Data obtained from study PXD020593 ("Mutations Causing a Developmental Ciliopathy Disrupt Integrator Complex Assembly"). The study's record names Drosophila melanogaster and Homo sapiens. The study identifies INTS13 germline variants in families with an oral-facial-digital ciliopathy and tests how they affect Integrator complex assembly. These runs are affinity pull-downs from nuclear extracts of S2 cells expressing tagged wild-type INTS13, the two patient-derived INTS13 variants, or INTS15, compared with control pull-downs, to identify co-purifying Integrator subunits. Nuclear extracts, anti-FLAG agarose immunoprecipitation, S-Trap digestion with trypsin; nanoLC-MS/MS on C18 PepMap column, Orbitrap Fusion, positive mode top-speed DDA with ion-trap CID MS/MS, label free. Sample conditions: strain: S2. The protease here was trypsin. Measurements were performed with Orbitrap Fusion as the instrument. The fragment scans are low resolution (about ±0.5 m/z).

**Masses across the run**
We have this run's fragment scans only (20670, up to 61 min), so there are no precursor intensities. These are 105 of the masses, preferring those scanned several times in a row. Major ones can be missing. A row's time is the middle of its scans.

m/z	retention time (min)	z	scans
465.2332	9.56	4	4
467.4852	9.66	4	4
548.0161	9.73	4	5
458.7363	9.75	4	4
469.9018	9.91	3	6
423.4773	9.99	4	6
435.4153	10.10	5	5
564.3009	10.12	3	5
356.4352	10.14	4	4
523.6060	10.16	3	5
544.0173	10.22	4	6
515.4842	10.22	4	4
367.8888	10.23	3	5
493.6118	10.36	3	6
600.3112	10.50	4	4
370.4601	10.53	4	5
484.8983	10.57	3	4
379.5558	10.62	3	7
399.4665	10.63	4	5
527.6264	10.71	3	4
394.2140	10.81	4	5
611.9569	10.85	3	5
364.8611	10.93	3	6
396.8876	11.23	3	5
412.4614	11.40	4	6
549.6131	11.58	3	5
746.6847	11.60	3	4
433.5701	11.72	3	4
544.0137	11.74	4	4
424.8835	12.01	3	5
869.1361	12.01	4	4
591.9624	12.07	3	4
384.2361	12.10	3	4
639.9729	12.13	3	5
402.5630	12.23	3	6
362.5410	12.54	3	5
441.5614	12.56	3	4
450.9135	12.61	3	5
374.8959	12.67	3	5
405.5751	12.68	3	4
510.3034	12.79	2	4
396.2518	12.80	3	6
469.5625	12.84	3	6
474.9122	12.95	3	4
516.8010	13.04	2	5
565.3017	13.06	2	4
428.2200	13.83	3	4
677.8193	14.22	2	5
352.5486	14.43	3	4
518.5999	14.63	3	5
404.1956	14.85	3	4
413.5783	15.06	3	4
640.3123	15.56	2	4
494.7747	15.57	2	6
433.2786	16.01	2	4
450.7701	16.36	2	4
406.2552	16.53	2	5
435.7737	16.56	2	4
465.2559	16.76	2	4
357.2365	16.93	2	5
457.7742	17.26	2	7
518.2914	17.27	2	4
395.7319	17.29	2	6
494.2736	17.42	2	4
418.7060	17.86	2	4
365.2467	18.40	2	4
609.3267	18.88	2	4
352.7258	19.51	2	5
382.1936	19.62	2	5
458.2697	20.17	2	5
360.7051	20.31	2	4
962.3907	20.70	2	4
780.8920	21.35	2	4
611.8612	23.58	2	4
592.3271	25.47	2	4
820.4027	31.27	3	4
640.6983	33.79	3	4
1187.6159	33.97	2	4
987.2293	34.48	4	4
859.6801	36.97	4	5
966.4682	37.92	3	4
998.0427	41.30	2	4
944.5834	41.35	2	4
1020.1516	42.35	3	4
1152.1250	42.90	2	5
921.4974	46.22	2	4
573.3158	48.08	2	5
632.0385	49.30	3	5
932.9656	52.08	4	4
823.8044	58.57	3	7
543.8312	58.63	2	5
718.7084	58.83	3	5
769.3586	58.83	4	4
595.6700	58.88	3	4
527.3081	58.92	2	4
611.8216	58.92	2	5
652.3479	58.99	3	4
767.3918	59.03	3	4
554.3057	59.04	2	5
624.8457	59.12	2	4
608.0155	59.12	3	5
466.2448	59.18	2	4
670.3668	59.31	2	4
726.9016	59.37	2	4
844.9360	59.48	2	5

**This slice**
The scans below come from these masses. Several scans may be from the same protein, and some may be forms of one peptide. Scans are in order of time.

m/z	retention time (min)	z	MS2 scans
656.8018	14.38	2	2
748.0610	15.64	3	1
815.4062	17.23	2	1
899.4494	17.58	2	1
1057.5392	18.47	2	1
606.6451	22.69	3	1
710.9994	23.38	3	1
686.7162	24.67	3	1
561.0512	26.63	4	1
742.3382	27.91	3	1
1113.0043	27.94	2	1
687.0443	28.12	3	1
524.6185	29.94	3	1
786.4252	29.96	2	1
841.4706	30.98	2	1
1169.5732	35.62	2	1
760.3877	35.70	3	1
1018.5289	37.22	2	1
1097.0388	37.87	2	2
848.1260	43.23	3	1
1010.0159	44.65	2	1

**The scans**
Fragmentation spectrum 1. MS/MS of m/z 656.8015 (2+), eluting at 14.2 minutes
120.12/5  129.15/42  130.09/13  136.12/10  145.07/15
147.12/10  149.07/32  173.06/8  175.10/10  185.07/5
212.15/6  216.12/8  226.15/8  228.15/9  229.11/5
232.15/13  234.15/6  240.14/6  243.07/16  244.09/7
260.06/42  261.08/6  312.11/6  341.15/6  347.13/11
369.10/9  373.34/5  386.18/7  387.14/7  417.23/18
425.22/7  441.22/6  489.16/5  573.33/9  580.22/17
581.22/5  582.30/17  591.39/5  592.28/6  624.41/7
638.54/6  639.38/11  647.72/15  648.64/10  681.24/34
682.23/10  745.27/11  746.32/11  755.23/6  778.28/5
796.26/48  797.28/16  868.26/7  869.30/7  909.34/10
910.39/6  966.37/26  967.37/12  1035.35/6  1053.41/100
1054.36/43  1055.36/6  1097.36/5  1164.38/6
First choice: MQSGIDTYGQGR
Probability: 99%
Protein: Integrator complex subunit 6 (IntS6, Q9W485)
Annotation: 136.12 (imm Y); 175.10 (y1); 232.15 (y2 or a2); 243.07 (b2-NH3); 260.06 (b2); 341.15 (y6²⁺); 347.13 (b3); 386.18 (b4-H2O); 417.23 (y4); 489.16 (a5); 580.22 (y5); 581.22 (y5 isotope); 582.30 (y11-H2O²⁺); 591.39 (y11²⁺); 647.72 (precursor-H2O²⁺); 681.24 (y6); 682.23 (y6 isotope); 778.28 (y7-H2O); 796.26 (y7); 797.28 (y7 isotope); 868.26 (a8); 909.34 (y8); 910.39 (y8 isotope); 966.37 (y9); 967.37 (y9 isotope); 1035.35 (y10-H2O); 1053.41 (y10); 1054.36 (y10 isotope); 1164.38 (y11-NH3)

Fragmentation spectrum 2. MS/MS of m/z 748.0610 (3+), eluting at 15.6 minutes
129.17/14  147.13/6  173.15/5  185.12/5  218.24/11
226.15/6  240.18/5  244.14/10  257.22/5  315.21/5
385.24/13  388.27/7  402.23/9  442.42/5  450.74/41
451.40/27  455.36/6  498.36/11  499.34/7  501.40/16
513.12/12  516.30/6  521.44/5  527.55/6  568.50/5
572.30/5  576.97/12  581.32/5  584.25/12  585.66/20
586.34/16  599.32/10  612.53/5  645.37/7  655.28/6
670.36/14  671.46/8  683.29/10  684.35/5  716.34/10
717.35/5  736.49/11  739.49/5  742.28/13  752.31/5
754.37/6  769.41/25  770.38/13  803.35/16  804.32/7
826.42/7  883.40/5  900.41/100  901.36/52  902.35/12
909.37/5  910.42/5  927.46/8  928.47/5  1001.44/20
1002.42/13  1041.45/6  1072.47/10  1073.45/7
First choice: KQQLTAVGTNEATPSAEQAVAK
Probability: 99%
Protein: Integrator complex subunit 6 (IntS6, Q9W485)
Annotation: 129.17 (b2²⁺ or y1-H2O); 147.13 (y1); 218.24 (y2); 240.18 (b2-NH3); 257.22 (b2); 385.24 (b3 or b7²⁺); 388.27 (y4); 402.23 (y8²⁺); 450.74 (y9²⁺); 498.36 (b4); 501.40 (y10²⁺); 516.30 (y5); 521.44 (b10²⁺); 576.97 (b11-H2O²⁺); 581.32 (b5-H2O); 585.66 (b11²⁺); 599.32 (b5); 645.37 (y6); 670.36 (b6); 716.34 (y7); 717.35 (y7 isotope); 742.28 (precursor-H2O³⁺); 752.31 (b7-NH3); 769.41 (b7); 770.38 (b7 isotope); 803.35 (y8); 804.32 (y8 isotope); 826.42 (b8); 883.40 (y9-NH3); 900.41 (y9); 901.36 (y9 isotope); 927.46 (b9); 928.47 (b9 isotope); 1001.44 (y10); 1002.42 (y10 isotope); 1041.45 (b10); 1072.47 (y11); 1073.45 (y11 isotope)

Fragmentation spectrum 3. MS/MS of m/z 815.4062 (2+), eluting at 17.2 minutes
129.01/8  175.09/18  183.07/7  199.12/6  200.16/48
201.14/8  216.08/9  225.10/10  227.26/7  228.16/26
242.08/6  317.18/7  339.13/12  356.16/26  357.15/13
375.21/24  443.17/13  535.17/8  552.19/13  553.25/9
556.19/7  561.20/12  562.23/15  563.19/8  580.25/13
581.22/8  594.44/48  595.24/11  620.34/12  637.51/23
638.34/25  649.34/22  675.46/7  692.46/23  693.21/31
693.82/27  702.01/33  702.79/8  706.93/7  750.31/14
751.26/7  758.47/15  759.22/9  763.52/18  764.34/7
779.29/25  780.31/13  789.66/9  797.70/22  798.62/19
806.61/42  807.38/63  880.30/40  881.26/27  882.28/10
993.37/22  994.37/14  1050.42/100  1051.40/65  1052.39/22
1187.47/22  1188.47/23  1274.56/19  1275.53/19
First choice: NLQSHGLTSMGESLR
Probability: 99%
Protein: Integrator complex subunit 6 (IntS6, Q9W485)
Annotation: 175.09 (y1); 200.16 (a2); 228.16 (b2); 339.13 (b3-NH3); 356.16 (b3); 375.21 (y3); 443.17 (b4); 535.17 (b10²⁺); 552.19 (a5); 561.20 (y5); 562.23 (b5-H2O); 580.25 (b5); 594.44 (y11²⁺); 620.34 (b6-NH3); 692.46 (y6); 702.01 (y13²⁺); 750.31 (b7); 751.26 (b7 isotope); 758.47 (y14²⁺); 779.29 (y7); 780.31 (y7 isotope); 806.61 (precursor-H2O²⁺); 807.38 (precursor-NH3²⁺); 880.30 (y8); 881.26 (y8 isotope); 993.37 (y9); 994.37 (y9 isotope); 1050.42 (y10); 1051.40 (y10 isotope); 1187.47 (y11); 1274.56 (y12)

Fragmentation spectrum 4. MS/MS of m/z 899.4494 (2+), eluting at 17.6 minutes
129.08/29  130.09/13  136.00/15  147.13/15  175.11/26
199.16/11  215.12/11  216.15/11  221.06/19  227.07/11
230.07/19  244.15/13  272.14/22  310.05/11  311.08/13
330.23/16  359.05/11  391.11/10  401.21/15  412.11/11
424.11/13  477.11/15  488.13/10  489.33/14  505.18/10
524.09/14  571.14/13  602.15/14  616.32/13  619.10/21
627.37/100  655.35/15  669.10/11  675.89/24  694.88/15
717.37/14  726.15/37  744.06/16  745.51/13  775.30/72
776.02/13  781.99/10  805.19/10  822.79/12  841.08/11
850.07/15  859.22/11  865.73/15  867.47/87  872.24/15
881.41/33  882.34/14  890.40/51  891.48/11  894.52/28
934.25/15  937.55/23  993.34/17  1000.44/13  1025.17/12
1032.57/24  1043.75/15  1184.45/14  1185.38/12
First choice: no reliable match

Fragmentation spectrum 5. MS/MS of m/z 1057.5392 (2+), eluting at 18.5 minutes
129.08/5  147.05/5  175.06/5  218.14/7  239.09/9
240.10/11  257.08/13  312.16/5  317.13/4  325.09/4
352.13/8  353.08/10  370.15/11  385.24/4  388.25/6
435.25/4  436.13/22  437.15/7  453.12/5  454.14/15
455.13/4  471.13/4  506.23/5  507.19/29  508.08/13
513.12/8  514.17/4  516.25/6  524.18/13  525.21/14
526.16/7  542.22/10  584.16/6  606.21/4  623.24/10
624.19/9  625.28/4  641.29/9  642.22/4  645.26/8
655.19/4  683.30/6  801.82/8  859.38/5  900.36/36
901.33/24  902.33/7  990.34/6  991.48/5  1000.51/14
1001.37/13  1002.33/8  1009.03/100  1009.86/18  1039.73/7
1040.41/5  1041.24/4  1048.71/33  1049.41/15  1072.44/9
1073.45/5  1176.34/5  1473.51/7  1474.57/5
Against scan 2, the neutral mass is about 128.10 Da lighter. Recurring here: that scan's y1, y2, y4, y5, y6, y9 and y11. Shifted by that mass: scan 2's b4 to 370.15 (b3 here), b5 to 471.13 (b4 here), b6 to 542.22 (b5 here), b7 to 641.29 (b6 here).
First choice: QQLTAVGTNEATPSAEQAVAK
Probability: 99%
Protein: Integrator complex subunit 6 (IntS6, Q9W485)
Annotation: 129.08 (y1-H2O); 147.05 (y1); 218.14 (y2); 239.09 (b2-H2O); 240.10 (b2-NH3); 257.08 (b2); 317.13 (y3); 352.13 (b3-H2O); 353.08 (b3-NH3); 370.15 (b3); 388.25 (y4); 453.12 (b4-H2O); 454.14 (b4-NH3); 455.13 (b4-NH3 isotope); 471.13 (b4); 516.25 (y5); 524.18 (b5-H2O); 525.21 (b5-NH3); 526.16 (b5-NH3 isotope); 542.22 (b5); 623.24 (b6-H2O); 641.29 (b6); 642.22 (b6 isotope); 645.26 (y6); 900.36 (y9); 901.33 (y9 isotope); 1048.71 (precursor-H2O²⁺); 1049.41 (precursor-NH3²⁺); 1072.44 (y11); 1073.45 (y11 isotope); 1473.51 (y15); 1474.57 (y15 isotope)

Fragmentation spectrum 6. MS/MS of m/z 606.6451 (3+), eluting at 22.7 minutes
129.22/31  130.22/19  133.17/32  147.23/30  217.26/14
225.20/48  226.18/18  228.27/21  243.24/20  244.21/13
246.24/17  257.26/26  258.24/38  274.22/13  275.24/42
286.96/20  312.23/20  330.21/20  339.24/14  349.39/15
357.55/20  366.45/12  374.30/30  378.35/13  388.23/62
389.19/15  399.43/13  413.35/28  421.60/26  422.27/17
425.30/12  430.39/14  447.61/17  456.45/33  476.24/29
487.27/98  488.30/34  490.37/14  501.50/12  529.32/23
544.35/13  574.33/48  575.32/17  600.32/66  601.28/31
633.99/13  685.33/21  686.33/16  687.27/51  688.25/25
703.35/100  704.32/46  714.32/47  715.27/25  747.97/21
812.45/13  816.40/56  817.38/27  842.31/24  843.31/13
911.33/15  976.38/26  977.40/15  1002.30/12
First choice: SHYVLNQC[Carbamidomethyl]IESLVQK
Probability: 99%
Protein: Integrator complex subunit 6 (IntS6, Q9W485)
Annotation: 147.23 (y1); 225.20 (b2); 257.26 (y2-H2O); 275.24 (y2); 374.30 (y3); 388.23 (b3); 389.19 (b3 isotope); 421.60 (b7²⁺); 487.27 (y4 or b4); 574.33 (y5); 575.32 (y5 isotope); 600.32 (b5); 601.28 (b5 isotope); 685.33 (y6-H2O); 703.35 (y6); 704.32 (y6 isotope); 714.32 (b6); 715.27 (b6 isotope); 816.40 (y7); 817.38 (y7 isotope); 842.31 (b7); 843.31 (b7 isotope); 976.38 (y8); 977.40 (y8 isotope); 1002.30 (b8)

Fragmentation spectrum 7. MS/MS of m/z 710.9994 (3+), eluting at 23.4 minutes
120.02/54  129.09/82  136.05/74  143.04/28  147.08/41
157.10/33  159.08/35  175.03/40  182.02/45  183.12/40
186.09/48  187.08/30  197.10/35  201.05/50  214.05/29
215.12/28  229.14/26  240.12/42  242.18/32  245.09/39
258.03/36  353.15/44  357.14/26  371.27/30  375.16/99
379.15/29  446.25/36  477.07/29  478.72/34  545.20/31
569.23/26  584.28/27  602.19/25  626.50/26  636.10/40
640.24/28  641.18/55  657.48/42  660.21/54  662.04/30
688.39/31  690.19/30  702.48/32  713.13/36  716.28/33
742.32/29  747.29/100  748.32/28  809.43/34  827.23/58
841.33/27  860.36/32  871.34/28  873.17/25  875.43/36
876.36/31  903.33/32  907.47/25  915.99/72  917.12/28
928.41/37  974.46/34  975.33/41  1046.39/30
First choice: DKHMVMVDEADLSDVAPMK
Probability: 99%
Protein: Integrator complex subunit 6 (IntS6, Q9W485)
Annotation: 147.08 (y1); 353.15 (a3); 357.14 (y3-H2O); 375.16 (y3); 446.25 (y4); 478.72 (b8²⁺); 545.20 (y5); 636.10 (b11²⁺); 660.21 (y6); 742.32 (b6); 747.29 (y7); 748.32 (y7 isotope); 841.33 (b7); 860.36 (y8); 975.33 (y9); 1046.39 (y10)

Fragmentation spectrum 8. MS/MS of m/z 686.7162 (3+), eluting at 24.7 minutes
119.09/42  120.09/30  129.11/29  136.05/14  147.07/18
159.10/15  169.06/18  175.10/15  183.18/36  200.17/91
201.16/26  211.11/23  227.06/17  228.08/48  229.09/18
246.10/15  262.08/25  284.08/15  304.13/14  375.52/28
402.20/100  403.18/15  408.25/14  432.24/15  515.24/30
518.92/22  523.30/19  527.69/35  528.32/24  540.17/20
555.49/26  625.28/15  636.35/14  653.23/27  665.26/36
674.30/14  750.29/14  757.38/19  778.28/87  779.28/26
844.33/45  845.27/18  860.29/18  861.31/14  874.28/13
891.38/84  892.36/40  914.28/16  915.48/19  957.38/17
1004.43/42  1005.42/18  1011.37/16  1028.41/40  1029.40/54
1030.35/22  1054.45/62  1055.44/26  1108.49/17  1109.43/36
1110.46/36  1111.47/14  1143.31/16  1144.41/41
First choice: NGVHQEIILPLSNQIPGTK
Probability: 99%
Protein: Integrator complex subunit 6 (IntS6, Q9W485)
Annotation: 147.07 (y1); 402.20 (y4); 403.18 (y4 isotope); 408.25 (b4); 515.24 (y5); 527.69 (y10²⁺); 625.28 (y6-H2O); 665.26 (b6); 750.29 (a7); 757.38 (y7); 778.28 (b7); 779.28 (b7 isotope); 844.33 (y8); 845.27 (y8 isotope); 891.38 (b8); 892.36 (b8 isotope); 957.38 (y9); 1004.43 (b9); 1005.42 (b9 isotope); 1054.45 (y10); 1055.44 (y10 isotope)

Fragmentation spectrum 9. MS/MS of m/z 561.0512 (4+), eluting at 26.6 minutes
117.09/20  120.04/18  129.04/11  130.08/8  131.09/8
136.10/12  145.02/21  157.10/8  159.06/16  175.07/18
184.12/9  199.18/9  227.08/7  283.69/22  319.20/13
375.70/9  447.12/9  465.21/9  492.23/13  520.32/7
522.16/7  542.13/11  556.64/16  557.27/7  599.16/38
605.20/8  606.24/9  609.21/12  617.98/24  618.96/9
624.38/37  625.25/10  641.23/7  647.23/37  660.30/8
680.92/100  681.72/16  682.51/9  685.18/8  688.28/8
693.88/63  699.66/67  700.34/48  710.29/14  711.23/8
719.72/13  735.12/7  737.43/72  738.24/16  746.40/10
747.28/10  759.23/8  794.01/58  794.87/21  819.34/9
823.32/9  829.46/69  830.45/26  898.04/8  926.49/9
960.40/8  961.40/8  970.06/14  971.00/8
First choice: GSGTSGHALLLMRPEELGFLR
Probability: 99%
Protein: Probable ATP-dependent RNA helicase pitchoune (pit, Q9VD51)
Annotation: 117.09 (a2); 120.04 (imm F); 145.02 (b2); 157.10 (y1-H2O); 175.07 (y1); 184.12 (b3-H2O); 447.12 (b6); 492.23 (y4); 556.64 (precursor-H2O⁴⁺); 599.16 (y15³⁺); 605.20 (y5); 624.38 (y10²⁺); 647.23 (y17³⁺); 680.92 (y11²⁺ or y18³⁺); 699.66 (y19³⁺); 737.43 (y12²⁺); 794.01 (y13²⁺); 819.34 (b16²⁺); 829.46 (y14²⁺); 898.04 (y15²⁺); 926.49 (y16²⁺); 960.40 (y8); 970.06 (y17²⁺)

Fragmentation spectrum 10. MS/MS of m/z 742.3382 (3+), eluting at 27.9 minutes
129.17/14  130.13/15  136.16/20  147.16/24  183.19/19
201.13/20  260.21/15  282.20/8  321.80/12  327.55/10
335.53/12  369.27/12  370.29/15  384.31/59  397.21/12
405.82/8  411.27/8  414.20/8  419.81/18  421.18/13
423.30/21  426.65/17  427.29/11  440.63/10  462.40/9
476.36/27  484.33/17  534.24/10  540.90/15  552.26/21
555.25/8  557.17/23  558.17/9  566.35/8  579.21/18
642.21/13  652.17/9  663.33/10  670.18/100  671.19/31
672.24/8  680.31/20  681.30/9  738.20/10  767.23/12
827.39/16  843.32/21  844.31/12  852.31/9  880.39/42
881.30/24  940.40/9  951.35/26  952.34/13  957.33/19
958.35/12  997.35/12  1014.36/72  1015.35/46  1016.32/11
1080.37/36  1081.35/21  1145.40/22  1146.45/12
First choice: DSGHC[Carbamidomethyl]LPIAEMGNYQEYLK
Probability: 99%
Protein: Integrator complex subunit 6 (IntS6, Q9W485)
Annotation: 136.16 (imm Y); 147.16 (y1); 260.21 (y2); 335.53 (b6²⁺); 384.31 (b7²⁺); 397.21 (b4); 423.30 (y3); 440.63 (b8²⁺); 476.36 (b9²⁺); 534.24 (y4-H2O); 540.90 (b10²⁺); 552.26 (y4); 557.17 (b5); 558.17 (b5 isotope); 642.21 (a6); 652.17 (b6-H2O); 663.33 (y5-NH3); 670.18 (b6); 671.19 (b6 isotope); 680.31 (y5); 681.30 (y5 isotope); 767.23 (b7); 843.32 (y6); 844.31 (y6 isotope); 880.39 (b8); 881.30 (b8 isotope); 940.40 (y7-NH3); 951.35 (b9); 952.34 (b9 isotope); 957.33 (y7); 958.35 (y7 isotope); 997.35 (y8-NH3); 1014.36 (y8); 1015.35 (y8 isotope); 1080.37 (b10); 1081.35 (b10 isotope); 1145.40 (y9); 1146.45 (y9 isotope)

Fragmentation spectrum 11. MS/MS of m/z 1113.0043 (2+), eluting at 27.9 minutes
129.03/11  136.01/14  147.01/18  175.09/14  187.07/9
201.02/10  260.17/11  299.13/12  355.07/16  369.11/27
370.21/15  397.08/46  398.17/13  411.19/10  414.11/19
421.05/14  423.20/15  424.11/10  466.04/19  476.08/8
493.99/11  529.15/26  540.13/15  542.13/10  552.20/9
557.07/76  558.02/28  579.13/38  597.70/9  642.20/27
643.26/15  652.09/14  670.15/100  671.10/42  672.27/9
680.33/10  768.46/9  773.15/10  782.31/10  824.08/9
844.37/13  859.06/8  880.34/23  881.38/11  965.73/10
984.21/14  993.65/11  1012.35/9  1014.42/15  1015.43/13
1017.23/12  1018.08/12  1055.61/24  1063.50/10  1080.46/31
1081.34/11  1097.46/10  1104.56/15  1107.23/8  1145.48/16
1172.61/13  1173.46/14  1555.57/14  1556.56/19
Same neutral mass as scan 10, in a different charge state and at about the same time. Recurring here: scan 10's b10, y1, y2, y3, y4, y5, y8 and y9.
First choice: DSGHC[Carbamidomethyl]LPIAEMGNYQEYLK
Probability: 99%
Protein: Integrator complex subunit 6 (IntS6, Q9W485)
Annotation: 129.03 (y1-H2O); 136.01 (imm Y); 147.01 (y1); 175.09 (a2); 260.17 (y2); 369.11 (a4); 397.08 (b4); 398.17 (b4 isotope); 423.20 (y3); 529.15 (a5); 552.20 (y4); 557.07 (b5); 558.02 (b5 isotope); 642.20 (a6); 652.09 (b6-H2O); 670.15 (b6); 671.10 (b6 isotope); 680.33 (y5); 880.34 (b8); 881.38 (b8 isotope); 1014.42 (y8); 1055.61 (y18²⁺); 1080.46 (b10); 1081.34 (b10 isotope); 1145.48 (y9); 1555.57 (y13)

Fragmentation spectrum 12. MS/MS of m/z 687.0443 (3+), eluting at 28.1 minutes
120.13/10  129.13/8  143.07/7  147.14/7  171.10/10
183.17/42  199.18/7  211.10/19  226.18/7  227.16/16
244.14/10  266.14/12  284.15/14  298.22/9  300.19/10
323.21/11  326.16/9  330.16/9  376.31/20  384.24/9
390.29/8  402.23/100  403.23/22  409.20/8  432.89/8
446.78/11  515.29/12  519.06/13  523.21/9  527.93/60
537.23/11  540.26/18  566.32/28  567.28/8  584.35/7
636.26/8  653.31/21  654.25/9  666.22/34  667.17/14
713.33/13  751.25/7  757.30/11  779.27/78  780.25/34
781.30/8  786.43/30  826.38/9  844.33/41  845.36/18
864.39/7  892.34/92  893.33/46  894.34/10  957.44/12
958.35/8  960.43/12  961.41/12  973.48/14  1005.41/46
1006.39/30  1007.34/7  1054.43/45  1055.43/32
Relative to scan 8, the neutral mass is about 0.98 Da heavier. The peaks in common include scan 8's y1, y4, y5, y7, y8, y9, y10 and y10²⁺.
First choice: N[Deamidated]GVHQEIILPLSNQIPGTK
Probability: 95%
Protein: Integrator complex subunit 6 (IntS6, Q9W485)
Annotation: 129.13 (y1-H2O); 147.14 (y1); 390.29 (b7²⁺); 402.23 (y4); 403.23 (y4 isotope); 409.20 (b4); 446.78 (b8²⁺); 515.29 (y5); 527.93 (y10²⁺); 537.23 (b5); 584.35 (y11²⁺); 666.22 (b6); 667.17 (b6 isotope); 751.25 (a7); 757.30 (y7); 779.27 (b7); 780.25 (b7 isotope); 826.38 (y8-H2O or y15²⁺); 844.33 (y8); 845.36 (y8 isotope); 864.39 (a8); 892.34 (b8); 893.33 (b8 isotope); 957.44 (y9); 958.35 (y9 isotope); 1005.41 (b9); 1006.39 (b9 isotope); 1054.43 (y10); 1055.43 (y10 isotope)

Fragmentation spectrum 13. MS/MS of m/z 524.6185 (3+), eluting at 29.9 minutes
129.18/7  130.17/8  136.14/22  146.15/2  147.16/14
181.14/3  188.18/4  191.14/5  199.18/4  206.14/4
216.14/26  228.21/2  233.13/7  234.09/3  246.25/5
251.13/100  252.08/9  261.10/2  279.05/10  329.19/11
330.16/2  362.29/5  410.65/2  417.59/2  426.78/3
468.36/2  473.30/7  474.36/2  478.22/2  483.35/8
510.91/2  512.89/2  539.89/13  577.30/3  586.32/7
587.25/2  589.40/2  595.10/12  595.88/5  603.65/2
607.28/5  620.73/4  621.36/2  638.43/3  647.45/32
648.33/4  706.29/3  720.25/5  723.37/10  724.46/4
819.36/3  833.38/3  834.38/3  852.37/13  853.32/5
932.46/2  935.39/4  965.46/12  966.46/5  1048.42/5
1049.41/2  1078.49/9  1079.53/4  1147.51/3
First choice: DYSQLLEHLNLVK
Probability: 99%
Protein: Integrator complex subunit 6 (IntS6, Q9W485)
Annotation: 136.14 (imm Y); 147.16 (y1); 246.25 (y2); 251.13 (a2); 261.10 (b2-H2O); 279.05 (b2); 362.29 (y6²⁺); 426.78 (y7²⁺); 473.30 (y4); 474.36 (y4 isotope); 483.35 (y8²⁺); 539.89 (y9²⁺); 586.32 (y5); 587.25 (y5 isotope); 595.10 (y10-H2O²⁺ or y10-NH3²⁺); 647.45 (y11²⁺); 720.25 (b6); 723.37 (y6); 724.46 (y6 isotope); 852.37 (y7); 853.32 (y7 isotope); 965.46 (y8); 966.46 (y8 isotope); 1078.49 (y9); 1079.53 (y9 isotope)

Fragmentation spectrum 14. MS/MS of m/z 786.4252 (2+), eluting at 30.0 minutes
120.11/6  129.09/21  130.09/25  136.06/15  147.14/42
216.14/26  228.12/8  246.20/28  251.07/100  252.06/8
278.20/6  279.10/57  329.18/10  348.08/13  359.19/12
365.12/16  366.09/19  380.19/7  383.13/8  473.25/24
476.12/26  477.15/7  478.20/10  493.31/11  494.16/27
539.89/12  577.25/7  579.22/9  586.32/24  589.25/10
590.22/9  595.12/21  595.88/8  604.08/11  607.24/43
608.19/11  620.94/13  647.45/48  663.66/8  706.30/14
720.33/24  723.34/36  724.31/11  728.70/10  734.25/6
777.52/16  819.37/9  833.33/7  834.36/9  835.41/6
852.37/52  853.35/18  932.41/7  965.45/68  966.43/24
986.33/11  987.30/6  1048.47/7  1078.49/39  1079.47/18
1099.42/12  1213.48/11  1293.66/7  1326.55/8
The same neutral mass as scan 13, in a different charge state and at about the same time. Recurring here: that scan's y4, y5, y6, y7, y8, y9, y9²⁺ and y11²⁺.
First choice: DYSQLLEHLNLVK
Probability: 99%
Protein: Integrator complex subunit 6 (IntS6, Q9W485)
Annotation: 129.09 (y1-H2O); 130.09 (y1-NH3); 136.06 (imm Y); 147.14 (y1); 228.12 (y2-H2O); 246.20 (y2); 251.07 (a2); 279.10 (b2); 348.08 (b3-H2O); 359.19 (y3); 366.09 (b3); 473.25 (y4); 476.12 (b4-H2O); 494.16 (b4); 539.89 (y9²⁺); 579.22 (a5); 586.32 (y5); 589.25 (b5-H2O); 604.08 (y10²⁺); 607.24 (b5); 608.19 (b5 isotope); 647.45 (y11²⁺); 720.33 (b6); 723.34 (y6); 724.31 (y6 isotope); 777.52 (precursor-H2O²⁺); 852.37 (y7); 853.35 (y7 isotope); 965.45 (y8); 966.43 (y8 isotope); 986.33 (b8); 987.30 (b8 isotope); 1078.49 (y9); 1079.47 (y9 isotope); 1099.42 (b9); 1213.48 (b10); 1293.66 (y11); 1326.55 (b11)

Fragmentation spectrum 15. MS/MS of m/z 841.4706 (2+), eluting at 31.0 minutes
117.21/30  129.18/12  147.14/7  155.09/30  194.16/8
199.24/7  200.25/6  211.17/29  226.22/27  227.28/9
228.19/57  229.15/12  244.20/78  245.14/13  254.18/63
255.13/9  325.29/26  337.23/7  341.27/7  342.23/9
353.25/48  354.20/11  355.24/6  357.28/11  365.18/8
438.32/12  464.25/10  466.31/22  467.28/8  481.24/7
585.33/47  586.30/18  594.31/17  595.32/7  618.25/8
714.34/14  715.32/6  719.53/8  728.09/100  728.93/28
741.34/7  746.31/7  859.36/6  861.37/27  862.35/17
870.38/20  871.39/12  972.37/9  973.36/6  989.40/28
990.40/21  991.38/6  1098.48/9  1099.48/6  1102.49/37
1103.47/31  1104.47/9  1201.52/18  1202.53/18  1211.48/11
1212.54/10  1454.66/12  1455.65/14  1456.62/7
First choice: VQPGVVLQFEPMLPK
Probability: 99%
Protein: Integrator complex subunit 6 (IntS6, Q9W485)
Annotation: 129.18 (y1-H2O); 147.14 (y1); 211.17 (b2-NH3); 226.22 (y2-H2O); 228.19 (b2); 244.20 (y2); 325.29 (b3); 357.28 (y3); 365.18 (b4-NH3); 464.25 (b5-NH3); 481.24 (b5); 585.33 (y5); 586.30 (y5 isotope); 714.34 (y6); 715.32 (y6 isotope); 728.09 (y13²⁺); 861.37 (y7); 862.35 (y7 isotope); 972.37 (y8-NH3); 973.36 (y8-NH3 isotope); 989.40 (y8); 990.40 (y8 isotope); 1102.49 (y9); 1103.47 (y9 isotope); 1201.52 (y10); 1454.66 (y13)

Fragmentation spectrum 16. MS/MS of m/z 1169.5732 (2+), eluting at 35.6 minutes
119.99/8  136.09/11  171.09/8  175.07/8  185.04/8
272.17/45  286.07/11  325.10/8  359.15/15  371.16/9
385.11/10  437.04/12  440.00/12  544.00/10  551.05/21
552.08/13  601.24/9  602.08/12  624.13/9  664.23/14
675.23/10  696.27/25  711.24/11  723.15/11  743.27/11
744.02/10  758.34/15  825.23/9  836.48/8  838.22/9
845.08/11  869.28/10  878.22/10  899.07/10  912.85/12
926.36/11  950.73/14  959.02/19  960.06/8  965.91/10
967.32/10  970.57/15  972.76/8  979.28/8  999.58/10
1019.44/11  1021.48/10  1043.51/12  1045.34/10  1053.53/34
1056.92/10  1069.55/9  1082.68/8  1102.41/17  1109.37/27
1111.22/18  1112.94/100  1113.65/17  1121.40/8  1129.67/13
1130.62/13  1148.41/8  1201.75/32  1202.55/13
First choice: GLDIPQVDWIVQYDPPDDPR
Probability: 90%
Protein: Probable ATP-dependent RNA helicase pitchoune (pit, Q9VD51)
Annotation: 136.09 (imm Y); 171.09 (b2); 175.07 (y1); 272.17 (y2); 286.07 (b3); 371.16 (a4); 601.24 (y10²⁺); 624.13 (b6); 696.27 (y6); 838.22 (b8); 970.57 (y16²⁺); 1102.41 (y9); 1201.75 (y10); 1202.55 (y10 isotope)

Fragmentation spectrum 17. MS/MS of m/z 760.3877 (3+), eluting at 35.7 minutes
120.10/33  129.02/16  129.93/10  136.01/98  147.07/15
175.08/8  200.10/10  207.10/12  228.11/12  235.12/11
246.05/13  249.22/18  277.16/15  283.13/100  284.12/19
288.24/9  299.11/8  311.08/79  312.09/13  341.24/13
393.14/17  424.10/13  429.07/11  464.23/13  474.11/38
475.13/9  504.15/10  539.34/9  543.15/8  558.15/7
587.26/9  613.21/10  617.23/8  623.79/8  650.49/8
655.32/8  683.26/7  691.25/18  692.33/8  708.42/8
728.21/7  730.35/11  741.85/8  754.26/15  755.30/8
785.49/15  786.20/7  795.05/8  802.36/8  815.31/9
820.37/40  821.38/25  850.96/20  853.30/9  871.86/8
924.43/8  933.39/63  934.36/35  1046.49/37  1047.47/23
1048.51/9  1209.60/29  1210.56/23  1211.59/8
First choice: AYMNVLQTVENYVHIDITR
Probability: 99%
Protein: Membrane-associated protein Hem (Hem, P55162)
Annotation: 136.01 (imm Y); 175.08 (y1); 207.10 (a2); 235.12 (b2); 504.15 (y4); 617.23 (y5); 730.35 (y12²⁺); 754.26 (y6 or b13-H2O²⁺); 785.49 (y13-H2O²⁺); 802.36 (b7-H2O); 820.37 (b7); 821.38 (b7 isotope); 850.96 (y14²⁺); 853.30 (y7)

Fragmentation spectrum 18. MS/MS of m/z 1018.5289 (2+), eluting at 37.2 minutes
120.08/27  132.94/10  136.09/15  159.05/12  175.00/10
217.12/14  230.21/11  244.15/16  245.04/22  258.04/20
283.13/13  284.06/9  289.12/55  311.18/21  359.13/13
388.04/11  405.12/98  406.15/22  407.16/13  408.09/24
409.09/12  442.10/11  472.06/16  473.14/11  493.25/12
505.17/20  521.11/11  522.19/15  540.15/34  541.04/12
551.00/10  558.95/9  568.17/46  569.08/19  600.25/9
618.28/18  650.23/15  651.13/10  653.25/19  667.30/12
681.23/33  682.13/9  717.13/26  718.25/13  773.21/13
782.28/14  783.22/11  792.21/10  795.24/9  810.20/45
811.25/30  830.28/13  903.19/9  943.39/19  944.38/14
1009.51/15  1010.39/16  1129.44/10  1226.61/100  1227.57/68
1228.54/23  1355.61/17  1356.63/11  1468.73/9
First choice: C[Carbamidomethyl]PFYLEPSVIIVITDGGR
Probability: 99%
Protein: Integrator complex subunit 6 (IntS6, Q9W485)
Annotation: 120.08 (imm F); 132.94 (a1); 136.09 (imm Y); 175.00 (y1); 258.04 (b2); 289.12 (y3); 405.12 (b3); 406.15 (b3 isotope); 505.17 (y5); 540.15 (a4); 568.17 (b4); 569.08 (b4 isotope); 600.25 (y6-H2O); 618.28 (y6); 653.25 (a5); 681.23 (b5); 682.13 (b5 isotope); 782.28 (a6); 792.21 (b6-H2O); 810.20 (b6); 811.25 (b6 isotope); 830.28 (y8); 943.39 (y9); 944.38 (y9 isotope); 1009.51 (precursor-H2O²⁺); 1129.44 (y11); 1226.61 (y12); 1227.57 (y12 isotope); 1355.61 (y13); 1356.63 (y13 isotope); 1468.73 (y14)

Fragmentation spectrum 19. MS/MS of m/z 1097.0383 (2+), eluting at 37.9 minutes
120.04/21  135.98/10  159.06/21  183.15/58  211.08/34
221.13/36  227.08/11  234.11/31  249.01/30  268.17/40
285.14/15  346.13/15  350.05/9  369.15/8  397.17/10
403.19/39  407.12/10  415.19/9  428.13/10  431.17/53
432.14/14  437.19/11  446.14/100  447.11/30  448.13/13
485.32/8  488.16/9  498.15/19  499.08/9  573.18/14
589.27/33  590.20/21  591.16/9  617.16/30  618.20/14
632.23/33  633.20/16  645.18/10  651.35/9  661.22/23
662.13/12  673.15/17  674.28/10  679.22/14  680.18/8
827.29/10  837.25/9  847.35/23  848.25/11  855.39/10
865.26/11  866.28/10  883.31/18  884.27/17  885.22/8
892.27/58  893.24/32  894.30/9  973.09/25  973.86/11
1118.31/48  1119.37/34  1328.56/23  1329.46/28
First choice: TFPIGYWPLPEPYWPDSK
Probability: 99%
Protein: Integrator complex subunit 6 (IntS6, Q9W485)
Annotation: 120.04 (imm F); 135.98 (imm Y); 159.06 (imm W); 221.13 (a2); 234.11 (y2); 249.01 (b2); 346.13 (b3); 428.13 (y4-H2O); 431.17 (a4); 446.14 (y4); 447.11 (y4 isotope); 488.16 (a5); 498.15 (b5-H2O); 632.23 (y5); 633.20 (y5 isotope); 651.35 (a6); 661.22 (b6-H2O); 662.13 (b6-H2O isotope); 679.22 (b6); 847.35 (b7-H2O); 848.25 (b7-H2O isotope); 865.26 (b7); 892.27 (y7); 893.24 (y7 isotope); 973.09 (y16²⁺); 1118.31 (y9); 1119.37 (y9 isotope); 1328.56 (y11)

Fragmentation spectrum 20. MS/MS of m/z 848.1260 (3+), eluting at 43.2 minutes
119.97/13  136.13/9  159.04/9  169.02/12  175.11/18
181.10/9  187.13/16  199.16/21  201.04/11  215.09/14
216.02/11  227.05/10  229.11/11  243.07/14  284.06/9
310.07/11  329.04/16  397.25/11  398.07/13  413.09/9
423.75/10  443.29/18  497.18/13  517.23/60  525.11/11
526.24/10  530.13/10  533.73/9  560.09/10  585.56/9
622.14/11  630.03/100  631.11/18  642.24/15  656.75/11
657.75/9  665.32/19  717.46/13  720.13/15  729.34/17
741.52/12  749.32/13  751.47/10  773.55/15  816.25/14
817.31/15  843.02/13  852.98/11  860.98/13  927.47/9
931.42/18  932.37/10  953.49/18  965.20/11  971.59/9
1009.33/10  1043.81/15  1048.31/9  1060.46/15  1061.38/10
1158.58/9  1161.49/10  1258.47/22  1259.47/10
First choice: NTLSVLLETLEAPTEDSVLGALTR
Probability: 99%
Protein: Putative ATP-dependent RNA helicase DHX57 (Dmel\CG1582, Q9VZ55)
Annotation: 175.11 (y1); 329.04 (b3); 398.07 (b4-H2O); 497.18 (b5-H2O); 517.23 (y5); 630.03 (y12²⁺); 665.32 (y13²⁺); 729.34 (y7); 816.25 (y8); 931.42 (y9); 932.37 (y9 isotope); 1060.46 (y10); 1061.38 (y10 isotope); 1161.49 (y11); 1258.47 (y12); 1259.47 (y12 isotope)

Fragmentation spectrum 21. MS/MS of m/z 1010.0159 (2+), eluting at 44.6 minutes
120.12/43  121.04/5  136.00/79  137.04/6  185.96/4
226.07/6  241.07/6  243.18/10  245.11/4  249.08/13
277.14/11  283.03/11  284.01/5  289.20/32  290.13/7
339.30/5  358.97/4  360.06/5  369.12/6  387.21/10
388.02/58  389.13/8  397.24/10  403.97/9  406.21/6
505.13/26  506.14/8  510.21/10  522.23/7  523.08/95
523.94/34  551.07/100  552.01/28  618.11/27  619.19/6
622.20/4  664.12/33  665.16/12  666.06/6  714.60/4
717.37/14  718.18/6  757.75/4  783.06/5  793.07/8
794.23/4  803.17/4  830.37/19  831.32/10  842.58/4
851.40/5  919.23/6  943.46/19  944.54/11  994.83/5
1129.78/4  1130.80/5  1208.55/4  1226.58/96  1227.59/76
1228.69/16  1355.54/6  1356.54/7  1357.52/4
Against scan 18, this peptide measures about 17.03 Da lighter. The peaks in common include that scan's y3, y5, y6, y8, y9, y12 and y13. Shifted by that mass: scan 18's b2 to 241.07, b3 to 388.02, b4 to 551.07, b5 to 664.12, b6 to 793.07.
First choice: C[Pyro-carbamidomethyl]PFYLEPSVIIVITDGGR
Probability: 75%
Protein: Integrator complex subunit 6 (IntS6, Q9W485), if the peptide is right
Annotation: 120.12 (imm F); 136.00 (imm Y); 241.07 (b2); 289.20 (y3); 360.06 (a3); 388.02 (b3); 389.13 (b3 isotope); 403.97 (y4); 505.13 (y5); 506.14 (y5 isotope); 523.08 (a4); 551.07 (b4); 552.01 (b4 isotope); 618.11 (y6); 619.19 (y6 isotope); 664.12 (b5); 665.16 (b5 isotope); 717.37 (y7); 718.18 (y7 isotope); 793.07 (b6); 794.23 (b6 isotope); 830.37 (y8); 831.32 (y8 isotope); 943.46 (y9); 944.54 (y9 isotope); 1208.55 (y12-H2O); 1226.58 (y12); 1227.59 (y12 isotope); 1355.54 (y13)

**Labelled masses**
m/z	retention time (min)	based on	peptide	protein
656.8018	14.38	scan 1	MQSGIDTYGQGR	IntS6
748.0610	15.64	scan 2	KQQLTAVGTNEATPSAEQAVAK	IntS6
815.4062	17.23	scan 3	NLQSHGLTSMGESLR	IntS6
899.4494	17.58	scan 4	unlabelled	-
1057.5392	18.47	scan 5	QQLTAVGTNEATPSAEQAVAK	IntS6
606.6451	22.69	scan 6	SHYVLNQC[Carbamidomethyl]IESLVQK	IntS6
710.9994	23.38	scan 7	DKHMVMVDEADLSDVAPMK	IntS6
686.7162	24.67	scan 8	NGVHQEIILPLSNQIPGTK	IntS6
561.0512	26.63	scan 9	GSGTSGHALLLMRPEELGFLR	pit
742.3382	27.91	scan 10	DSGHC[Carbamidomethyl]LPIAEMGNYQEYLK	IntS6
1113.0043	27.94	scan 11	DSGHC[Carbamidomethyl]LPIAEMGNYQEYLK	IntS6
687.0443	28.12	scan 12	N[Deamidated]GVHQEIILPLSNQIPGTK	IntS6
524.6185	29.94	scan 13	DYSQLLEHLNLVK	IntS6
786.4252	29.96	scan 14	DYSQLLEHLNLVK	IntS6
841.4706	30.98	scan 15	VQPGVVLQFEPMLPK	IntS6
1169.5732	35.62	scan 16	GLDIPQVDWIVQYDPPDDPR	pit
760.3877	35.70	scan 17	AYMNVLQTVENYVHIDITR	Hem
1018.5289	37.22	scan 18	C[Carbamidomethyl]PFYLEPSVIIVITDGGR	IntS6
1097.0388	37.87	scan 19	TFPIGYWPLPEPYWPDSK	IntS6
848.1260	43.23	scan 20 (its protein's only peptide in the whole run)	NTLSVLLETLEAPTEDSVLGALTR	Putative ATP-dependent RNA helicase DHX57 (Q9VZ55) (rests on one peptide)
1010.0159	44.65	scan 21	C[Pyro-carbamidomethyl]PFYLEPSVIIVITDGGR (uncertain)	IntS6, if the peptide is right

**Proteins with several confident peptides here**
- Scans 1, 2, 3, 5, 6, 7, 8, 10, 11, 12, 13, 14, 15, 18 and 19: 12 peptides of Integrator complex subunit 6 (IntS6, Q9W485). These scans cover residues 82-96, 107-136, 141-159, 214-243, 295-312, 596-614, 640-658, 1214-1226 and 1262-1283 of its 1284 residues. Scan 21 may belong here too.
- Scans 9 and 16: 2 peptides of Probable ATP-dependent RNA helicase pitchoune (pit, Q9VD51). These scans cover residues 496-515 and 527-547 of its 680 residues.